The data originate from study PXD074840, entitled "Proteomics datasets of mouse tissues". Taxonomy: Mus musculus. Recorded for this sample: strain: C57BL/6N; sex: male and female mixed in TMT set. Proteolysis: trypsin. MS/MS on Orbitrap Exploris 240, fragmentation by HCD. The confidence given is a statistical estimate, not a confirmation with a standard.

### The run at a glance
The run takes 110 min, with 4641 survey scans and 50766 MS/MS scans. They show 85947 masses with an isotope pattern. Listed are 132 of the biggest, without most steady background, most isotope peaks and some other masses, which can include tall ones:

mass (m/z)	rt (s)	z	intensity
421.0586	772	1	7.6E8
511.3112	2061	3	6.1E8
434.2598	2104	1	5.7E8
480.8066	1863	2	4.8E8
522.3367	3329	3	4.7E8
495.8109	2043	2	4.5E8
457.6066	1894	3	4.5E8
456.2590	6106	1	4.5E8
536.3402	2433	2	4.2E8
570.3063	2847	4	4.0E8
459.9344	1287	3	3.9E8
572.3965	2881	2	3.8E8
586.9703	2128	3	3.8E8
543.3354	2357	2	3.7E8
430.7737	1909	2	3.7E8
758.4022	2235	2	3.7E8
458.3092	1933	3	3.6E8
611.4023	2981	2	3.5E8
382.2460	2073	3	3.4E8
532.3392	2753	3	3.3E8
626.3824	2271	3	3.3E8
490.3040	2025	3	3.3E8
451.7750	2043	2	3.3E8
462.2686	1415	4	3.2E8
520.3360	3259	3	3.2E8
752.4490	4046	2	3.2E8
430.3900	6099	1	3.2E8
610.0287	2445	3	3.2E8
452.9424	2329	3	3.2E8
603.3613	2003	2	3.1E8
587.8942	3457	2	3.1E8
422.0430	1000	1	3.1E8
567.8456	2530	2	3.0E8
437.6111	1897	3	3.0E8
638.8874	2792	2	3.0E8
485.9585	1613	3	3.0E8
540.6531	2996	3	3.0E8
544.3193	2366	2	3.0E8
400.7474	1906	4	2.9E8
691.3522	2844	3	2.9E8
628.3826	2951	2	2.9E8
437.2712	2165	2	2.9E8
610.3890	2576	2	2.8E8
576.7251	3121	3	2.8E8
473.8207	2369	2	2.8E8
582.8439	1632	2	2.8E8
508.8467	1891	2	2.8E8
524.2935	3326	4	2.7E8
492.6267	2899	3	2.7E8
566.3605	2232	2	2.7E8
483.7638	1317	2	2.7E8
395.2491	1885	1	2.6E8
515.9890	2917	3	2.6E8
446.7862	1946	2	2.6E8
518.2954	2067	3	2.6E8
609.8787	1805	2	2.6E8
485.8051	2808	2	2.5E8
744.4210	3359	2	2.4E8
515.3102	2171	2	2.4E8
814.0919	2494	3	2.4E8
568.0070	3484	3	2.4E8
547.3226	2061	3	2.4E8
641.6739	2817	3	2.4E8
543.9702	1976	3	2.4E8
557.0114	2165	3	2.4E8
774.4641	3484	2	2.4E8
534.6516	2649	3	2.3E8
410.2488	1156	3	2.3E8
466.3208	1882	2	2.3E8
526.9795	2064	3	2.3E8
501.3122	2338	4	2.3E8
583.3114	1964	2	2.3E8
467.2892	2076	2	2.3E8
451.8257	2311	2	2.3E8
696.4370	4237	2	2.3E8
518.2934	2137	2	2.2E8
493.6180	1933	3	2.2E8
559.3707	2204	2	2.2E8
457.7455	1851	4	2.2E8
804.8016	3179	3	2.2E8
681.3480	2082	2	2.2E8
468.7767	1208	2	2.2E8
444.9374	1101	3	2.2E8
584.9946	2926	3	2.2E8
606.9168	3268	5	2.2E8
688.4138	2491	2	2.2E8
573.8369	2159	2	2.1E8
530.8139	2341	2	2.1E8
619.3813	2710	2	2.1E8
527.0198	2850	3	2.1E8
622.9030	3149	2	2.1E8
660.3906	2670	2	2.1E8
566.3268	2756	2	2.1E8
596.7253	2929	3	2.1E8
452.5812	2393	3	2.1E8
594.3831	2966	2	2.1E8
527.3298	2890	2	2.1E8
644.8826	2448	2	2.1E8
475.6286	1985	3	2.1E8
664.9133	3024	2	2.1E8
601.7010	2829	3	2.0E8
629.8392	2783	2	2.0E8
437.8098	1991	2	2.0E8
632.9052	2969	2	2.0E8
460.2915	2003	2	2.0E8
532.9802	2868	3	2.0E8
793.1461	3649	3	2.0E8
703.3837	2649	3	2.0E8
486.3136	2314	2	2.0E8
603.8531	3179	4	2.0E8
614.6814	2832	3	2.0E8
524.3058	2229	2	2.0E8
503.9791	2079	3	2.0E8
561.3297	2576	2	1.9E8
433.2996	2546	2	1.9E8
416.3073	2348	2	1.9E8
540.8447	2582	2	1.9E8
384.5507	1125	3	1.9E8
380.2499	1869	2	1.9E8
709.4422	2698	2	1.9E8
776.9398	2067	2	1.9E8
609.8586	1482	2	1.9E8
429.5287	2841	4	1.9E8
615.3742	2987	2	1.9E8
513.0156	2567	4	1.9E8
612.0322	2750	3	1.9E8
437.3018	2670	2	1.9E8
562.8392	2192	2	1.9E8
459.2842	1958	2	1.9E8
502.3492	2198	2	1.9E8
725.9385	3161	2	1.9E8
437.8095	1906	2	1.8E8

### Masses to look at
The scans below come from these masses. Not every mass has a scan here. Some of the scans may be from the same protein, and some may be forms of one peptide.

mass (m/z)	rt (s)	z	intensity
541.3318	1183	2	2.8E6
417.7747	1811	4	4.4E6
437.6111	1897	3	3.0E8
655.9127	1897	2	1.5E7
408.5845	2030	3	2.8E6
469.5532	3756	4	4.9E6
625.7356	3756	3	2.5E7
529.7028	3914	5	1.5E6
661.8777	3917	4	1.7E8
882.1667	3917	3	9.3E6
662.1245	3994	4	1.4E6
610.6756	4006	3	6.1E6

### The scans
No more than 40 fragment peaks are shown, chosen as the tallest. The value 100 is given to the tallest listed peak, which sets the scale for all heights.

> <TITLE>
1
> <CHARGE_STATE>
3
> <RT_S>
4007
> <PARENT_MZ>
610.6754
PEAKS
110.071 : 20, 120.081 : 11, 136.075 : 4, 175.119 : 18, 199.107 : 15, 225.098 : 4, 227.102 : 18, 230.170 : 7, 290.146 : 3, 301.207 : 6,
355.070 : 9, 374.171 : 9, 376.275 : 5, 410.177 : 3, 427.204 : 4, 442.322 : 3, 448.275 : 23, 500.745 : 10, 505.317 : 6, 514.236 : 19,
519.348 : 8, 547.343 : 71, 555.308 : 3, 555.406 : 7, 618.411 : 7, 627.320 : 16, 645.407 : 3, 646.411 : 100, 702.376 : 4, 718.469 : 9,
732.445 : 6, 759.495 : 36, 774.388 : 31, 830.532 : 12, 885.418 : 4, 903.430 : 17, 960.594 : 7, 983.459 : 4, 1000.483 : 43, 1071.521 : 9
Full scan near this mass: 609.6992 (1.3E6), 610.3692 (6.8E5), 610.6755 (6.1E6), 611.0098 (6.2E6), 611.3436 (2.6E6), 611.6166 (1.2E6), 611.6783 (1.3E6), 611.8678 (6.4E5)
Interpretation: [TMT6plex]-AFVVLAPEFLSHDR (0.99)
Source protein: Acyl-coenzyme A synthetase ACSM2, mitochondrial (Acsm2, Q8K0L3)
Peak labels: y1+ (175.12) | y2+ (290.15) | y3+ (427.20) | y4+ (514.24) | y5+ (627.32) | y6+ (774.39) | y7+ (903.43) | y8+ (1000.48) | y8++ (500.75) | y9+ (1071.52) | b1+ (301.21) | b2+ (448.28) | b3+ (547.34) | b4+ (646.41) | b5+ (759.50) | b6+ (830.53) | y3-NH3+ (410.18) | y7-H2O+ (885.42) | y8-NH3+ (983.46) | a3+ (519.35) | int PE-CO (199.11) | int SH (225.10) | int PE (227.10) | int PEF (374.17) | imm. H (110.07) | imm. F (120.08) | cleaved tag (230.17)
Probably mixed in: [TMT6plex]-LVLYLEHNLEK[TMT6plex], charge 3, m/z 610.37; its peaks: y1+ (376.28) | b2+ (442.32) | y2+ (505.32) | b3+ (555.41) | b4+ (718.47) | y4+ (732.45) | b6+ (960.59)

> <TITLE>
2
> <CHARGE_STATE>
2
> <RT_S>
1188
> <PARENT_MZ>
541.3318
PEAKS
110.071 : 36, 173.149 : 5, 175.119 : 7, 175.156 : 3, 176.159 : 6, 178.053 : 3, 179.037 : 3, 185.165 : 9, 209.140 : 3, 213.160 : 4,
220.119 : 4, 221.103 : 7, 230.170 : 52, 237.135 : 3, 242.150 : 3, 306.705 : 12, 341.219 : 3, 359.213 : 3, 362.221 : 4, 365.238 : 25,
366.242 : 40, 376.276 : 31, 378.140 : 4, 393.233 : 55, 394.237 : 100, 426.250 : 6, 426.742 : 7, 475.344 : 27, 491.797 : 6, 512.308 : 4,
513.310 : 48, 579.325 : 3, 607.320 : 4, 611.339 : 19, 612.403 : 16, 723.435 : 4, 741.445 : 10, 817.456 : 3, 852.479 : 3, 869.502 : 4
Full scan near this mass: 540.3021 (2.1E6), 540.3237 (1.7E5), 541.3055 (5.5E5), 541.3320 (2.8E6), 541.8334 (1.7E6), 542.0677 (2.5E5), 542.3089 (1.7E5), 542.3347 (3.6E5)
Interpretation: VLQEHVK[TMT6plex] (0.99)
Source protein: Acyl-coenzyme A synthetase ACSM2, mitochondrial (Acsm2, Q8K0L3)
Peak labels: y1+ (376.28) | y2+ (475.34) | y3+ (612.40) | y4+ (741.45) | y5+ (869.50) | y6++ (491.80) | b2+ (213.16) | b3+ (341.22) | b5+ (607.32) | y4-H2O+ (723.44) | y4-H2O++ (362.22) | y5-NH3+ (852.48) | y5-H2O++ (426.25) | y5-NH3++ (426.74) | a2+ (185.17) | a5+ (579.33) | imm. H (110.07) | cleaved tag (230.17)

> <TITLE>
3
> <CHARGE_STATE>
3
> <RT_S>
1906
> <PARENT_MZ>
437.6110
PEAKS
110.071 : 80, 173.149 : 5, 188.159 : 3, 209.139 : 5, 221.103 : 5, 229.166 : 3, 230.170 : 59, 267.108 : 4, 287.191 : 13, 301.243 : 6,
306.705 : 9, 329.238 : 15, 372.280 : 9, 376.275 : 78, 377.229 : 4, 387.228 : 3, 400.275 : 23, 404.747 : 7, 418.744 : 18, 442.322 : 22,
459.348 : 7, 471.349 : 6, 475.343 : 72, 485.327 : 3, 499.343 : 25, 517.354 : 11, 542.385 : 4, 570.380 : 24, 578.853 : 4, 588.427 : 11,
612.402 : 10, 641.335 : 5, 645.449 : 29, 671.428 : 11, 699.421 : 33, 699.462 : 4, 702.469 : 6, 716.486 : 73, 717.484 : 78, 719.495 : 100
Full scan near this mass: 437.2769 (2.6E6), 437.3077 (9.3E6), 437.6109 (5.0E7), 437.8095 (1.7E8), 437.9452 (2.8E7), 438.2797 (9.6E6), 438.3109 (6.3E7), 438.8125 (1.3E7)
Against scan 2, the neutral mass is about 229.16 Da heavier. Recurring here: that scan's y1+, y2+ and y3+. Moved by the same mass: scan 2's b2+ to 442.32, b3+ to 570.38.
Interpretation: [TMT6plex]-VLQEHVK[TMT6plex] (0.99)
Source protein: Acyl-coenzyme A synthetase ACSM2, mitochondrial (Acsm2, Q8K0L3)
Peak labels: y1+ (376.28) | y2+ (475.34) | y3+ (612.40) | y3++ (306.71) | b1+ (329.24) | b2+ (442.32) | b3+ (570.38) | b4+ (699.42) | b5++ (418.74) | a1+ (301.24) | a3+ (542.39) | a4+ (671.43) | int EH (267.11) | imm. H (110.07) | cleaved tag (230.17)

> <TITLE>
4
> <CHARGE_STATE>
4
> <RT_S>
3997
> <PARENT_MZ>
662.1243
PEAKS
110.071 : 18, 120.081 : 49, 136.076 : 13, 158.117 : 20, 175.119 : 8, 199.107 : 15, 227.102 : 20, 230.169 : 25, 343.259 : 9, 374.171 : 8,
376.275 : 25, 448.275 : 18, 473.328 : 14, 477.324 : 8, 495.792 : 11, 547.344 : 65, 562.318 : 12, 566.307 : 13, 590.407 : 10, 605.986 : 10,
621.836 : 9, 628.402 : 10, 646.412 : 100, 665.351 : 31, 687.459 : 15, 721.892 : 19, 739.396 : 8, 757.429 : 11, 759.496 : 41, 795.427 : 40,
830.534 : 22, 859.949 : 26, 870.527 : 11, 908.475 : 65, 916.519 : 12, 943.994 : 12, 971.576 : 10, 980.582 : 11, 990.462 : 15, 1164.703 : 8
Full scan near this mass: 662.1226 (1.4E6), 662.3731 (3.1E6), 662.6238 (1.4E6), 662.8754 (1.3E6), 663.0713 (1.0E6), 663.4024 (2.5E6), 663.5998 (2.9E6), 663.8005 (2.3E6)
Relative to scan 1, the neutral mass is about 815.46 Da heavier. Recurring here: that scan's b2+, b3+, b4+, b5+ and b6+. Moved by the same mass, divided by the ion's charge: scan 1's y8++ to 908.48 (y13++ here).
Interpretation: [TMT6plex]-AFVVLAPEFLSHDRDQ[Deamidated]LTK[TMT6plex] (0.95)
Source protein: Acyl-coenzyme A synthetase ACSM2, mitochondrial (Acsm2, Q8K0L3)
Peak labels: y1+ (376.28) | y2+ (477.32) | y3+ (590.41) | y6++ (495.79) | y8++ (621.84) | y9++ (665.35) | y10++ (721.89) | y11++ (795.43) | y12++ (859.95) | y13++ (908.48) | y13+++ (605.99) | y14++ (943.99) | b2+ (448.28) | b3+ (547.34) | b4+ (646.41) | b5+ (759.50) | b6+ (830.53) | b4-H2O+ (628.40) | int PE-CO (199.11) | int PE (227.10) | int PEF (374.17) | imm. H (110.07) | imm. F (120.08) | cleaved tag (230.17)

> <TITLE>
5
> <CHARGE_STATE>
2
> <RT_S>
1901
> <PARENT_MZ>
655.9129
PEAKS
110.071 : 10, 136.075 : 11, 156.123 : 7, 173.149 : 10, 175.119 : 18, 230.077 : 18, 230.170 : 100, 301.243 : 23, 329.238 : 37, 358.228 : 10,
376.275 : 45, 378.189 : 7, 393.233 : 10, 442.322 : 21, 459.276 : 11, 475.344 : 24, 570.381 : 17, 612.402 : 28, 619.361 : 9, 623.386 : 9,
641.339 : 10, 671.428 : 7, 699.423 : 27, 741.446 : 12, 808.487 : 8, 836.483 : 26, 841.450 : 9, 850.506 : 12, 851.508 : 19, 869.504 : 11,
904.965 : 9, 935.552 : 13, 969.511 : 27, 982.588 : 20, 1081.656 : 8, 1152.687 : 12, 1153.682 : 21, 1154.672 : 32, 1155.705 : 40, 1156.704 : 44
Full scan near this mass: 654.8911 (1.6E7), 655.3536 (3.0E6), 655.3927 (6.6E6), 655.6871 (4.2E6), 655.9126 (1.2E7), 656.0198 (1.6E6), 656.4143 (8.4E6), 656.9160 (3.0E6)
The same neutral mass as scan 3, in a different charge state and at about the same time. Recurring here: that scan's b1+, b2+, b3+, b4+, y1+, y2+ and y3+.
Interpretation: [TMT6plex]-VLQEHVK[TMT6plex] (0.99)
Source protein: Acyl-coenzyme A synthetase ACSM2, mitochondrial (Acsm2, Q8K0L3)
Peak labels: y1+ (376.28) | y2+ (475.34) | y3+ (612.40) | y4+ (741.45) | y5+ (869.50) | y6+ (982.59) | b1+ (329.24) | b2+ (442.32) | b3+ (570.38) | b4+ (699.42) | b5+ (836.48) | b6+ (935.55) | b6-H2O++ (459.28) | a1+ (301.24) | a4+ (671.43) | a5+ (808.49) | imm. H (110.07) | cleaved tag (230.17)

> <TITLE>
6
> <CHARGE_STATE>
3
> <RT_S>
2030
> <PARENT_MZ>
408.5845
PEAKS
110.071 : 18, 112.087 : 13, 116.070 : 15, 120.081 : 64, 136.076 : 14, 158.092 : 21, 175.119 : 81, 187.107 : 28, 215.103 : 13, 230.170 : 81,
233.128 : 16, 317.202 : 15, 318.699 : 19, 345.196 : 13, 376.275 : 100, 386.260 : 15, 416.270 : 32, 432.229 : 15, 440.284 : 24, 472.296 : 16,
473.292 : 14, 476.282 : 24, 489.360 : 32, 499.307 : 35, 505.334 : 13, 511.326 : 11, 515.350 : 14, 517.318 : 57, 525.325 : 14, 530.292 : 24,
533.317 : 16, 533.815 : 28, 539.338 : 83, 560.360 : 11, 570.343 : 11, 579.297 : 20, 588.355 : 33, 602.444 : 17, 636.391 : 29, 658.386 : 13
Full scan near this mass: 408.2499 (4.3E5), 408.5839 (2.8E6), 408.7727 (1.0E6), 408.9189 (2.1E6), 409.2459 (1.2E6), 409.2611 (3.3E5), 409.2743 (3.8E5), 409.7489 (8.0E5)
Interpretation: [TMT6plex]-SVTAPYK[TMT6plex] (0.98)
Source protein: Acyl-coenzyme A synthetase ACSM2, mitochondrial (Acsm2, Q8K0L3) (or a close relative)
Peak labels: y1+ (376.28) | y2+ (539.34) | y3+ (636.39) | y3++ (318.70) | b1+ (317.20) | b2+ (416.27) | b3+ (517.32) | b4+ (588.36) | b3-H2O+ (499.31) | b4-H2O+ (570.34) | a4+ (560.36) | imm. Y (136.08) | cleaved tag (230.17)

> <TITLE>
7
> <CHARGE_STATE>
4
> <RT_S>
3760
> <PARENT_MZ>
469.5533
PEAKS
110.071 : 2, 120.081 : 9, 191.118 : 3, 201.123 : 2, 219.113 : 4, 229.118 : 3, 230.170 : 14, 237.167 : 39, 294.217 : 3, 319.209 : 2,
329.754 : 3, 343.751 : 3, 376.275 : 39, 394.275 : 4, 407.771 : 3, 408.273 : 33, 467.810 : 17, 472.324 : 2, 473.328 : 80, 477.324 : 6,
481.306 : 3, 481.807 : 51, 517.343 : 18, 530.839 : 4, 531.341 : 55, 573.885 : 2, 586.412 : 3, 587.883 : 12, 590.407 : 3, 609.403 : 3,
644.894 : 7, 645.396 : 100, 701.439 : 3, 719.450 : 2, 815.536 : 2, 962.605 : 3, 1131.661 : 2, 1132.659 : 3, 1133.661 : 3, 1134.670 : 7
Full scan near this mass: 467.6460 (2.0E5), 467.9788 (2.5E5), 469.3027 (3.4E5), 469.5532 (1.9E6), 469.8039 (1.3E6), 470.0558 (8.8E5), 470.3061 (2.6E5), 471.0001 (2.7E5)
Interpretation: [TMT6plex]-K[TMT6plex]VEFVLDLPK[TMT6plex] (0.99)
Source protein: Acyl-coenzyme A synthetase ACSM2, mitochondrial (Acsm2, Q8K0L3)
Peak labels: y1+ (376.28) | y2+ (473.33) | y2++ (237.17) | y3+ (586.41) | y4+ (701.44) | y9++ (644.89) | b1++ (294.22) | b2++ (343.75) | b3+ (815.54) | b3++ (408.27) | b4+ (962.61) | b4++ (481.81) | b5++ (531.34) | b6++ (587.88) | b7++ (645.40) | int VE-CO (201.12) | int VE (229.12) | imm. F (120.08) | cleaved tag (230.17)

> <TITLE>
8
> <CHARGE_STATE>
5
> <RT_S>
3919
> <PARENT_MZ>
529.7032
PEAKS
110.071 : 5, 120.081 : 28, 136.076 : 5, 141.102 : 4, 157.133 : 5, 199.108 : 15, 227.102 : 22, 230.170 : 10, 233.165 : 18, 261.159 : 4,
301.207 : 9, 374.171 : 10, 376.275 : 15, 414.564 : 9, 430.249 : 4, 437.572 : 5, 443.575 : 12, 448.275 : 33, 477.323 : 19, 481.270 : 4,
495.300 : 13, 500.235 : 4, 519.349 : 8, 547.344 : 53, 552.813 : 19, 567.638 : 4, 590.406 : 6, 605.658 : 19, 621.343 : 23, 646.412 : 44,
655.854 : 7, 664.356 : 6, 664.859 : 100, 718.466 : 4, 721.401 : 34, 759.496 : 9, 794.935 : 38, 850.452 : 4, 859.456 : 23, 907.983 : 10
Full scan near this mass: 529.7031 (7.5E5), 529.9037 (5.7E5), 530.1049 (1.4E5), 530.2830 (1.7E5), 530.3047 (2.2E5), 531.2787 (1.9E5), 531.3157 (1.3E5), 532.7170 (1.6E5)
Against scan 4, this peptide measures about 0.99 Da lighter. Recurring here: scan 4's b2+, b3+, b4+, b5+, y1+, y2+ and y3+. Shifted by that mass, divided by the ion's charge: scan 4's y6++ to 495.30, y8++ to 621.34, y9++ to 664.86, y10++ to 721.40, y11++ to 794.94.
Interpretation: [TMT6plex]-AFVVLAPEFLSHDRDQLTK[TMT6plex] (0.99)
Source protein: Acyl-coenzyme A synthetase ACSM2, mitochondrial (Acsm2, Q8K0L3)
Peak labels: y1+ (376.28) | y2+ (477.32) | y3+ (590.41) | y4+ (718.47) | y6++ (495.30) | y7++ (552.81) | y8++ (621.34) | y8+++ (414.56) | y9++ (664.86) | y9+++ (443.58) | y10++ (721.40) | y10+++ (481.27) | y11++ (794.94) | y12++ (859.46) | y13++ (907.98) | y13+++ (605.66) | b1+ (301.21) | b2+ (448.28) | b3+ (547.34) | b4+ (646.41) | b5+ (759.50) | y9-H2O++ (655.85) | y12-H2O++ (850.45) | a3+ (519.35) | int PE-CO (199.11) | int PE (227.10) | int FL-CO (233.17) | int FL (261.16) | int PEF (374.17) | imm. H (110.07) | imm. F (120.08) | cleaved tag (230.17)

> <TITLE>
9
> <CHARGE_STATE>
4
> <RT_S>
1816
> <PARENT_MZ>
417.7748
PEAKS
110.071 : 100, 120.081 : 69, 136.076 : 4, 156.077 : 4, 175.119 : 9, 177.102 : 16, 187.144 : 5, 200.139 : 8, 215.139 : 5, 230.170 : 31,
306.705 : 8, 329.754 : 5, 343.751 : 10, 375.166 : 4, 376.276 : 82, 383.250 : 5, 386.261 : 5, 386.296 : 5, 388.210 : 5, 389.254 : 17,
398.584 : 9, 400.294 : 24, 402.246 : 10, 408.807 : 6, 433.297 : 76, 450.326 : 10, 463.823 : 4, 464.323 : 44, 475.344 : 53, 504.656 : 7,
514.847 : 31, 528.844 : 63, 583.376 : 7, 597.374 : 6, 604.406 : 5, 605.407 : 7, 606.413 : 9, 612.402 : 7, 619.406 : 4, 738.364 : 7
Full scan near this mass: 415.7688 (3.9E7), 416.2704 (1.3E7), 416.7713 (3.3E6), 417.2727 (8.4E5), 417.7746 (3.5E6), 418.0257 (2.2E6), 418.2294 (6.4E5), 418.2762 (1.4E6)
Compared with scan 5, the neutral mass is about 357.26 Da heavier. The peaks in common include that scan's y1+, y2+ and y3+.
Interpretation: [TMT6plex]-K[TMT6plex]VLQEHVK[TMT6plex] (0.99)
Source protein: Acyl-coenzyme A synthetase ACSM2, mitochondrial (Acsm2, Q8K0L3)
Peak labels: y1+ (376.28) | y2+ (475.34) | y3+ (612.40) | y3++ (306.71) | b2++ (343.75) | b3++ (400.29) | b4++ (464.32) | b5++ (528.84) | b6++ (597.37) | b6+++ (398.58) | imm. H (110.07) | cleaved tag (230.17)

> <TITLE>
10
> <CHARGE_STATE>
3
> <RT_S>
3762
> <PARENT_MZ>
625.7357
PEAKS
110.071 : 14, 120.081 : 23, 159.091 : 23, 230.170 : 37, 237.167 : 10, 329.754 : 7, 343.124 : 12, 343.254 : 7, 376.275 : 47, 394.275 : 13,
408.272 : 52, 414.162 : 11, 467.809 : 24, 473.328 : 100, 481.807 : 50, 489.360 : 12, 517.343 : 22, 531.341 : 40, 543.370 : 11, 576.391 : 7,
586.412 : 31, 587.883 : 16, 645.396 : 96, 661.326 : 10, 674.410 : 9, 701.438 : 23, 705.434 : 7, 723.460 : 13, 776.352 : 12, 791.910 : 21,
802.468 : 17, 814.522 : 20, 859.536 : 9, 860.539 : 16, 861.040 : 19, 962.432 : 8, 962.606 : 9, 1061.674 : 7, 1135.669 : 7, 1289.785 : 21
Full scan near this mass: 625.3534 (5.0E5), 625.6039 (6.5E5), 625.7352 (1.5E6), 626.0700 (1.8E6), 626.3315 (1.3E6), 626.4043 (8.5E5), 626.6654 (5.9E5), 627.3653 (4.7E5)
Same neutral mass as scan 7, in a different charge state and at about the same time. Shared peaks include scan 7's b5++, b6++, b7++, y1+, y2+, y2++, y3+ and y4+.
Interpretation: [TMT6plex]-K[TMT6plex]VEFVLDLPK[TMT6plex] (0.99)
Source protein: Acyl-coenzyme A synthetase ACSM2, mitochondrial (Acsm2, Q8K0L3)
Peak labels: y1+ (376.28) | y2+ (473.33) | y2++ (237.17) | y3+ (586.41) | y4+ (701.44) | y5+ (814.52) | b3++ (408.27) | b4+ (962.61) | b4++ (481.81) | b5+ (1061.67) | b5++ (531.34) | b6++ (587.88) | b7+ (1289.79) | b7++ (645.40) | imm. F (120.08) | cleaved tag (230.17)
Probably mixed in: [TMT6plex]-LVTMQIWDTAGQER, charge 3, m/z 626.33; its peaks: b3+ (543.37) | y6+ (661.33) | b4+ (674.41) | y7+ (776.35) | b5+ (802.47) | y8+ (962.43)

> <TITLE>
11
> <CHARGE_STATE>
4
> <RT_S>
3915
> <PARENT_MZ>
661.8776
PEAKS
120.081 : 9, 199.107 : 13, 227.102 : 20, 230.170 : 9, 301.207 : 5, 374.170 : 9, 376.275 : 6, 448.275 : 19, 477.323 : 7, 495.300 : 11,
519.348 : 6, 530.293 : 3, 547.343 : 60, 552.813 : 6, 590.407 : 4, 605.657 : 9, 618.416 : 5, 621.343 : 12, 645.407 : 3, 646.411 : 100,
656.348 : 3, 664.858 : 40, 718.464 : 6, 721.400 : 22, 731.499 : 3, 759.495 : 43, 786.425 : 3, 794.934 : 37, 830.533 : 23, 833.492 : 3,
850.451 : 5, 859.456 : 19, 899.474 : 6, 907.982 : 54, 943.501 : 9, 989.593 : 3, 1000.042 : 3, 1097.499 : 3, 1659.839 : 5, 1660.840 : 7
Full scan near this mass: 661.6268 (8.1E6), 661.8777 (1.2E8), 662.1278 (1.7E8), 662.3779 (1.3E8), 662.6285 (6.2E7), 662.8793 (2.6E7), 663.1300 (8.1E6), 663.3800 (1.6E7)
Same neutral mass as scan 8, at another charge and at about the same time. Shared peaks include that scan's y7++, y8++, y9++, y10++, y11++, y12++, y13++ and y13+++.
Interpretation: [TMT6plex]-AFVVLAPEFLSHDRDQLTK[TMT6plex] (0.99)
Source protein: Acyl-coenzyme A synthetase ACSM2, mitochondrial (Acsm2, Q8K0L3)
Peak labels: y1+ (376.28) | y2+ (477.32) | y3+ (590.41) | y4+ (718.46) | y5+ (833.49) | y6+ (989.59) | y6++ (495.30) | y7++ (552.81) | y8++ (621.34) | y9++ (664.86) | y10++ (721.40) | y11++ (794.93) | y11+++ (530.29) | y12++ (859.46) | y13++ (907.98) | y13+++ (605.66) | y14++ (943.50) | y15++ (1000.04) | b1+ (301.21) | b2+ (448.28) | b3+ (547.34) | b4+ (646.41) | b5+ (759.50) | b6+ (830.53) | y9-NH3++ (656.35) | y11-NH3++ (786.43) | y12-H2O++ (850.45) | y13-NH3++ (899.47) | a3+ (519.35) | a4+ (618.42) | a5+ (731.50) | int PE-CO (199.11) | int PE (227.10) | int PEF (374.17) | imm. F (120.08) | cleaved tag (230.17)

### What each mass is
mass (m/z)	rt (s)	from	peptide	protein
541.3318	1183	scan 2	VLQEHVK[TMT6plex]	Acsm2
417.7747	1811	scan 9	[TMT6plex]-K[TMT6plex]VLQEHVK[TMT6plex]	Acsm2
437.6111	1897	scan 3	[TMT6plex]-VLQEHVK[TMT6plex]	Acsm2
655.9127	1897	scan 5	[TMT6plex]-VLQEHVK[TMT6plex]	Acsm2
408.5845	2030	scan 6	[TMT6plex]-SVTAPYK[TMT6plex]	Acsm2 (or a close relative)
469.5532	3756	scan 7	[TMT6plex]-K[TMT6plex]VEFVLDLPK[TMT6plex]	Acsm2
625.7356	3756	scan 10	[TMT6plex]-K[TMT6plex]VEFVLDLPK[TMT6plex]	Acsm2
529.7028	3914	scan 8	[TMT6plex]-AFVVLAPEFLSHDRDQLTK[TMT6plex]	Acsm2
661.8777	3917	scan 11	[TMT6plex]-AFVVLAPEFLSHDRDQLTK[TMT6plex]	Acsm2
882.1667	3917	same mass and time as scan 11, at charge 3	[TMT6plex]-AFVVLAPEFLSHDRDQLTK[TMT6plex]	Acsm2
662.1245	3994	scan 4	[TMT6plex]-AFVVLAPEFLSHDRDQ[Deamidated]LTK[TMT6plex]	Acsm2
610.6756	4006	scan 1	[TMT6plex]-AFVVLAPEFLSHDR	Acsm2

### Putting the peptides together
- Scans 1, 2, 3, 4, 5, 6, 7, 8, 9, 10 and 11: 6 peptides of Acyl-coenzyme A synthetase ACSM2, mitochondrial (Acsm2, Q8K0L3). These scans cover residues 508-540 and 544-553 of its 575 residues. 1 of the peptides could also come from a close relative.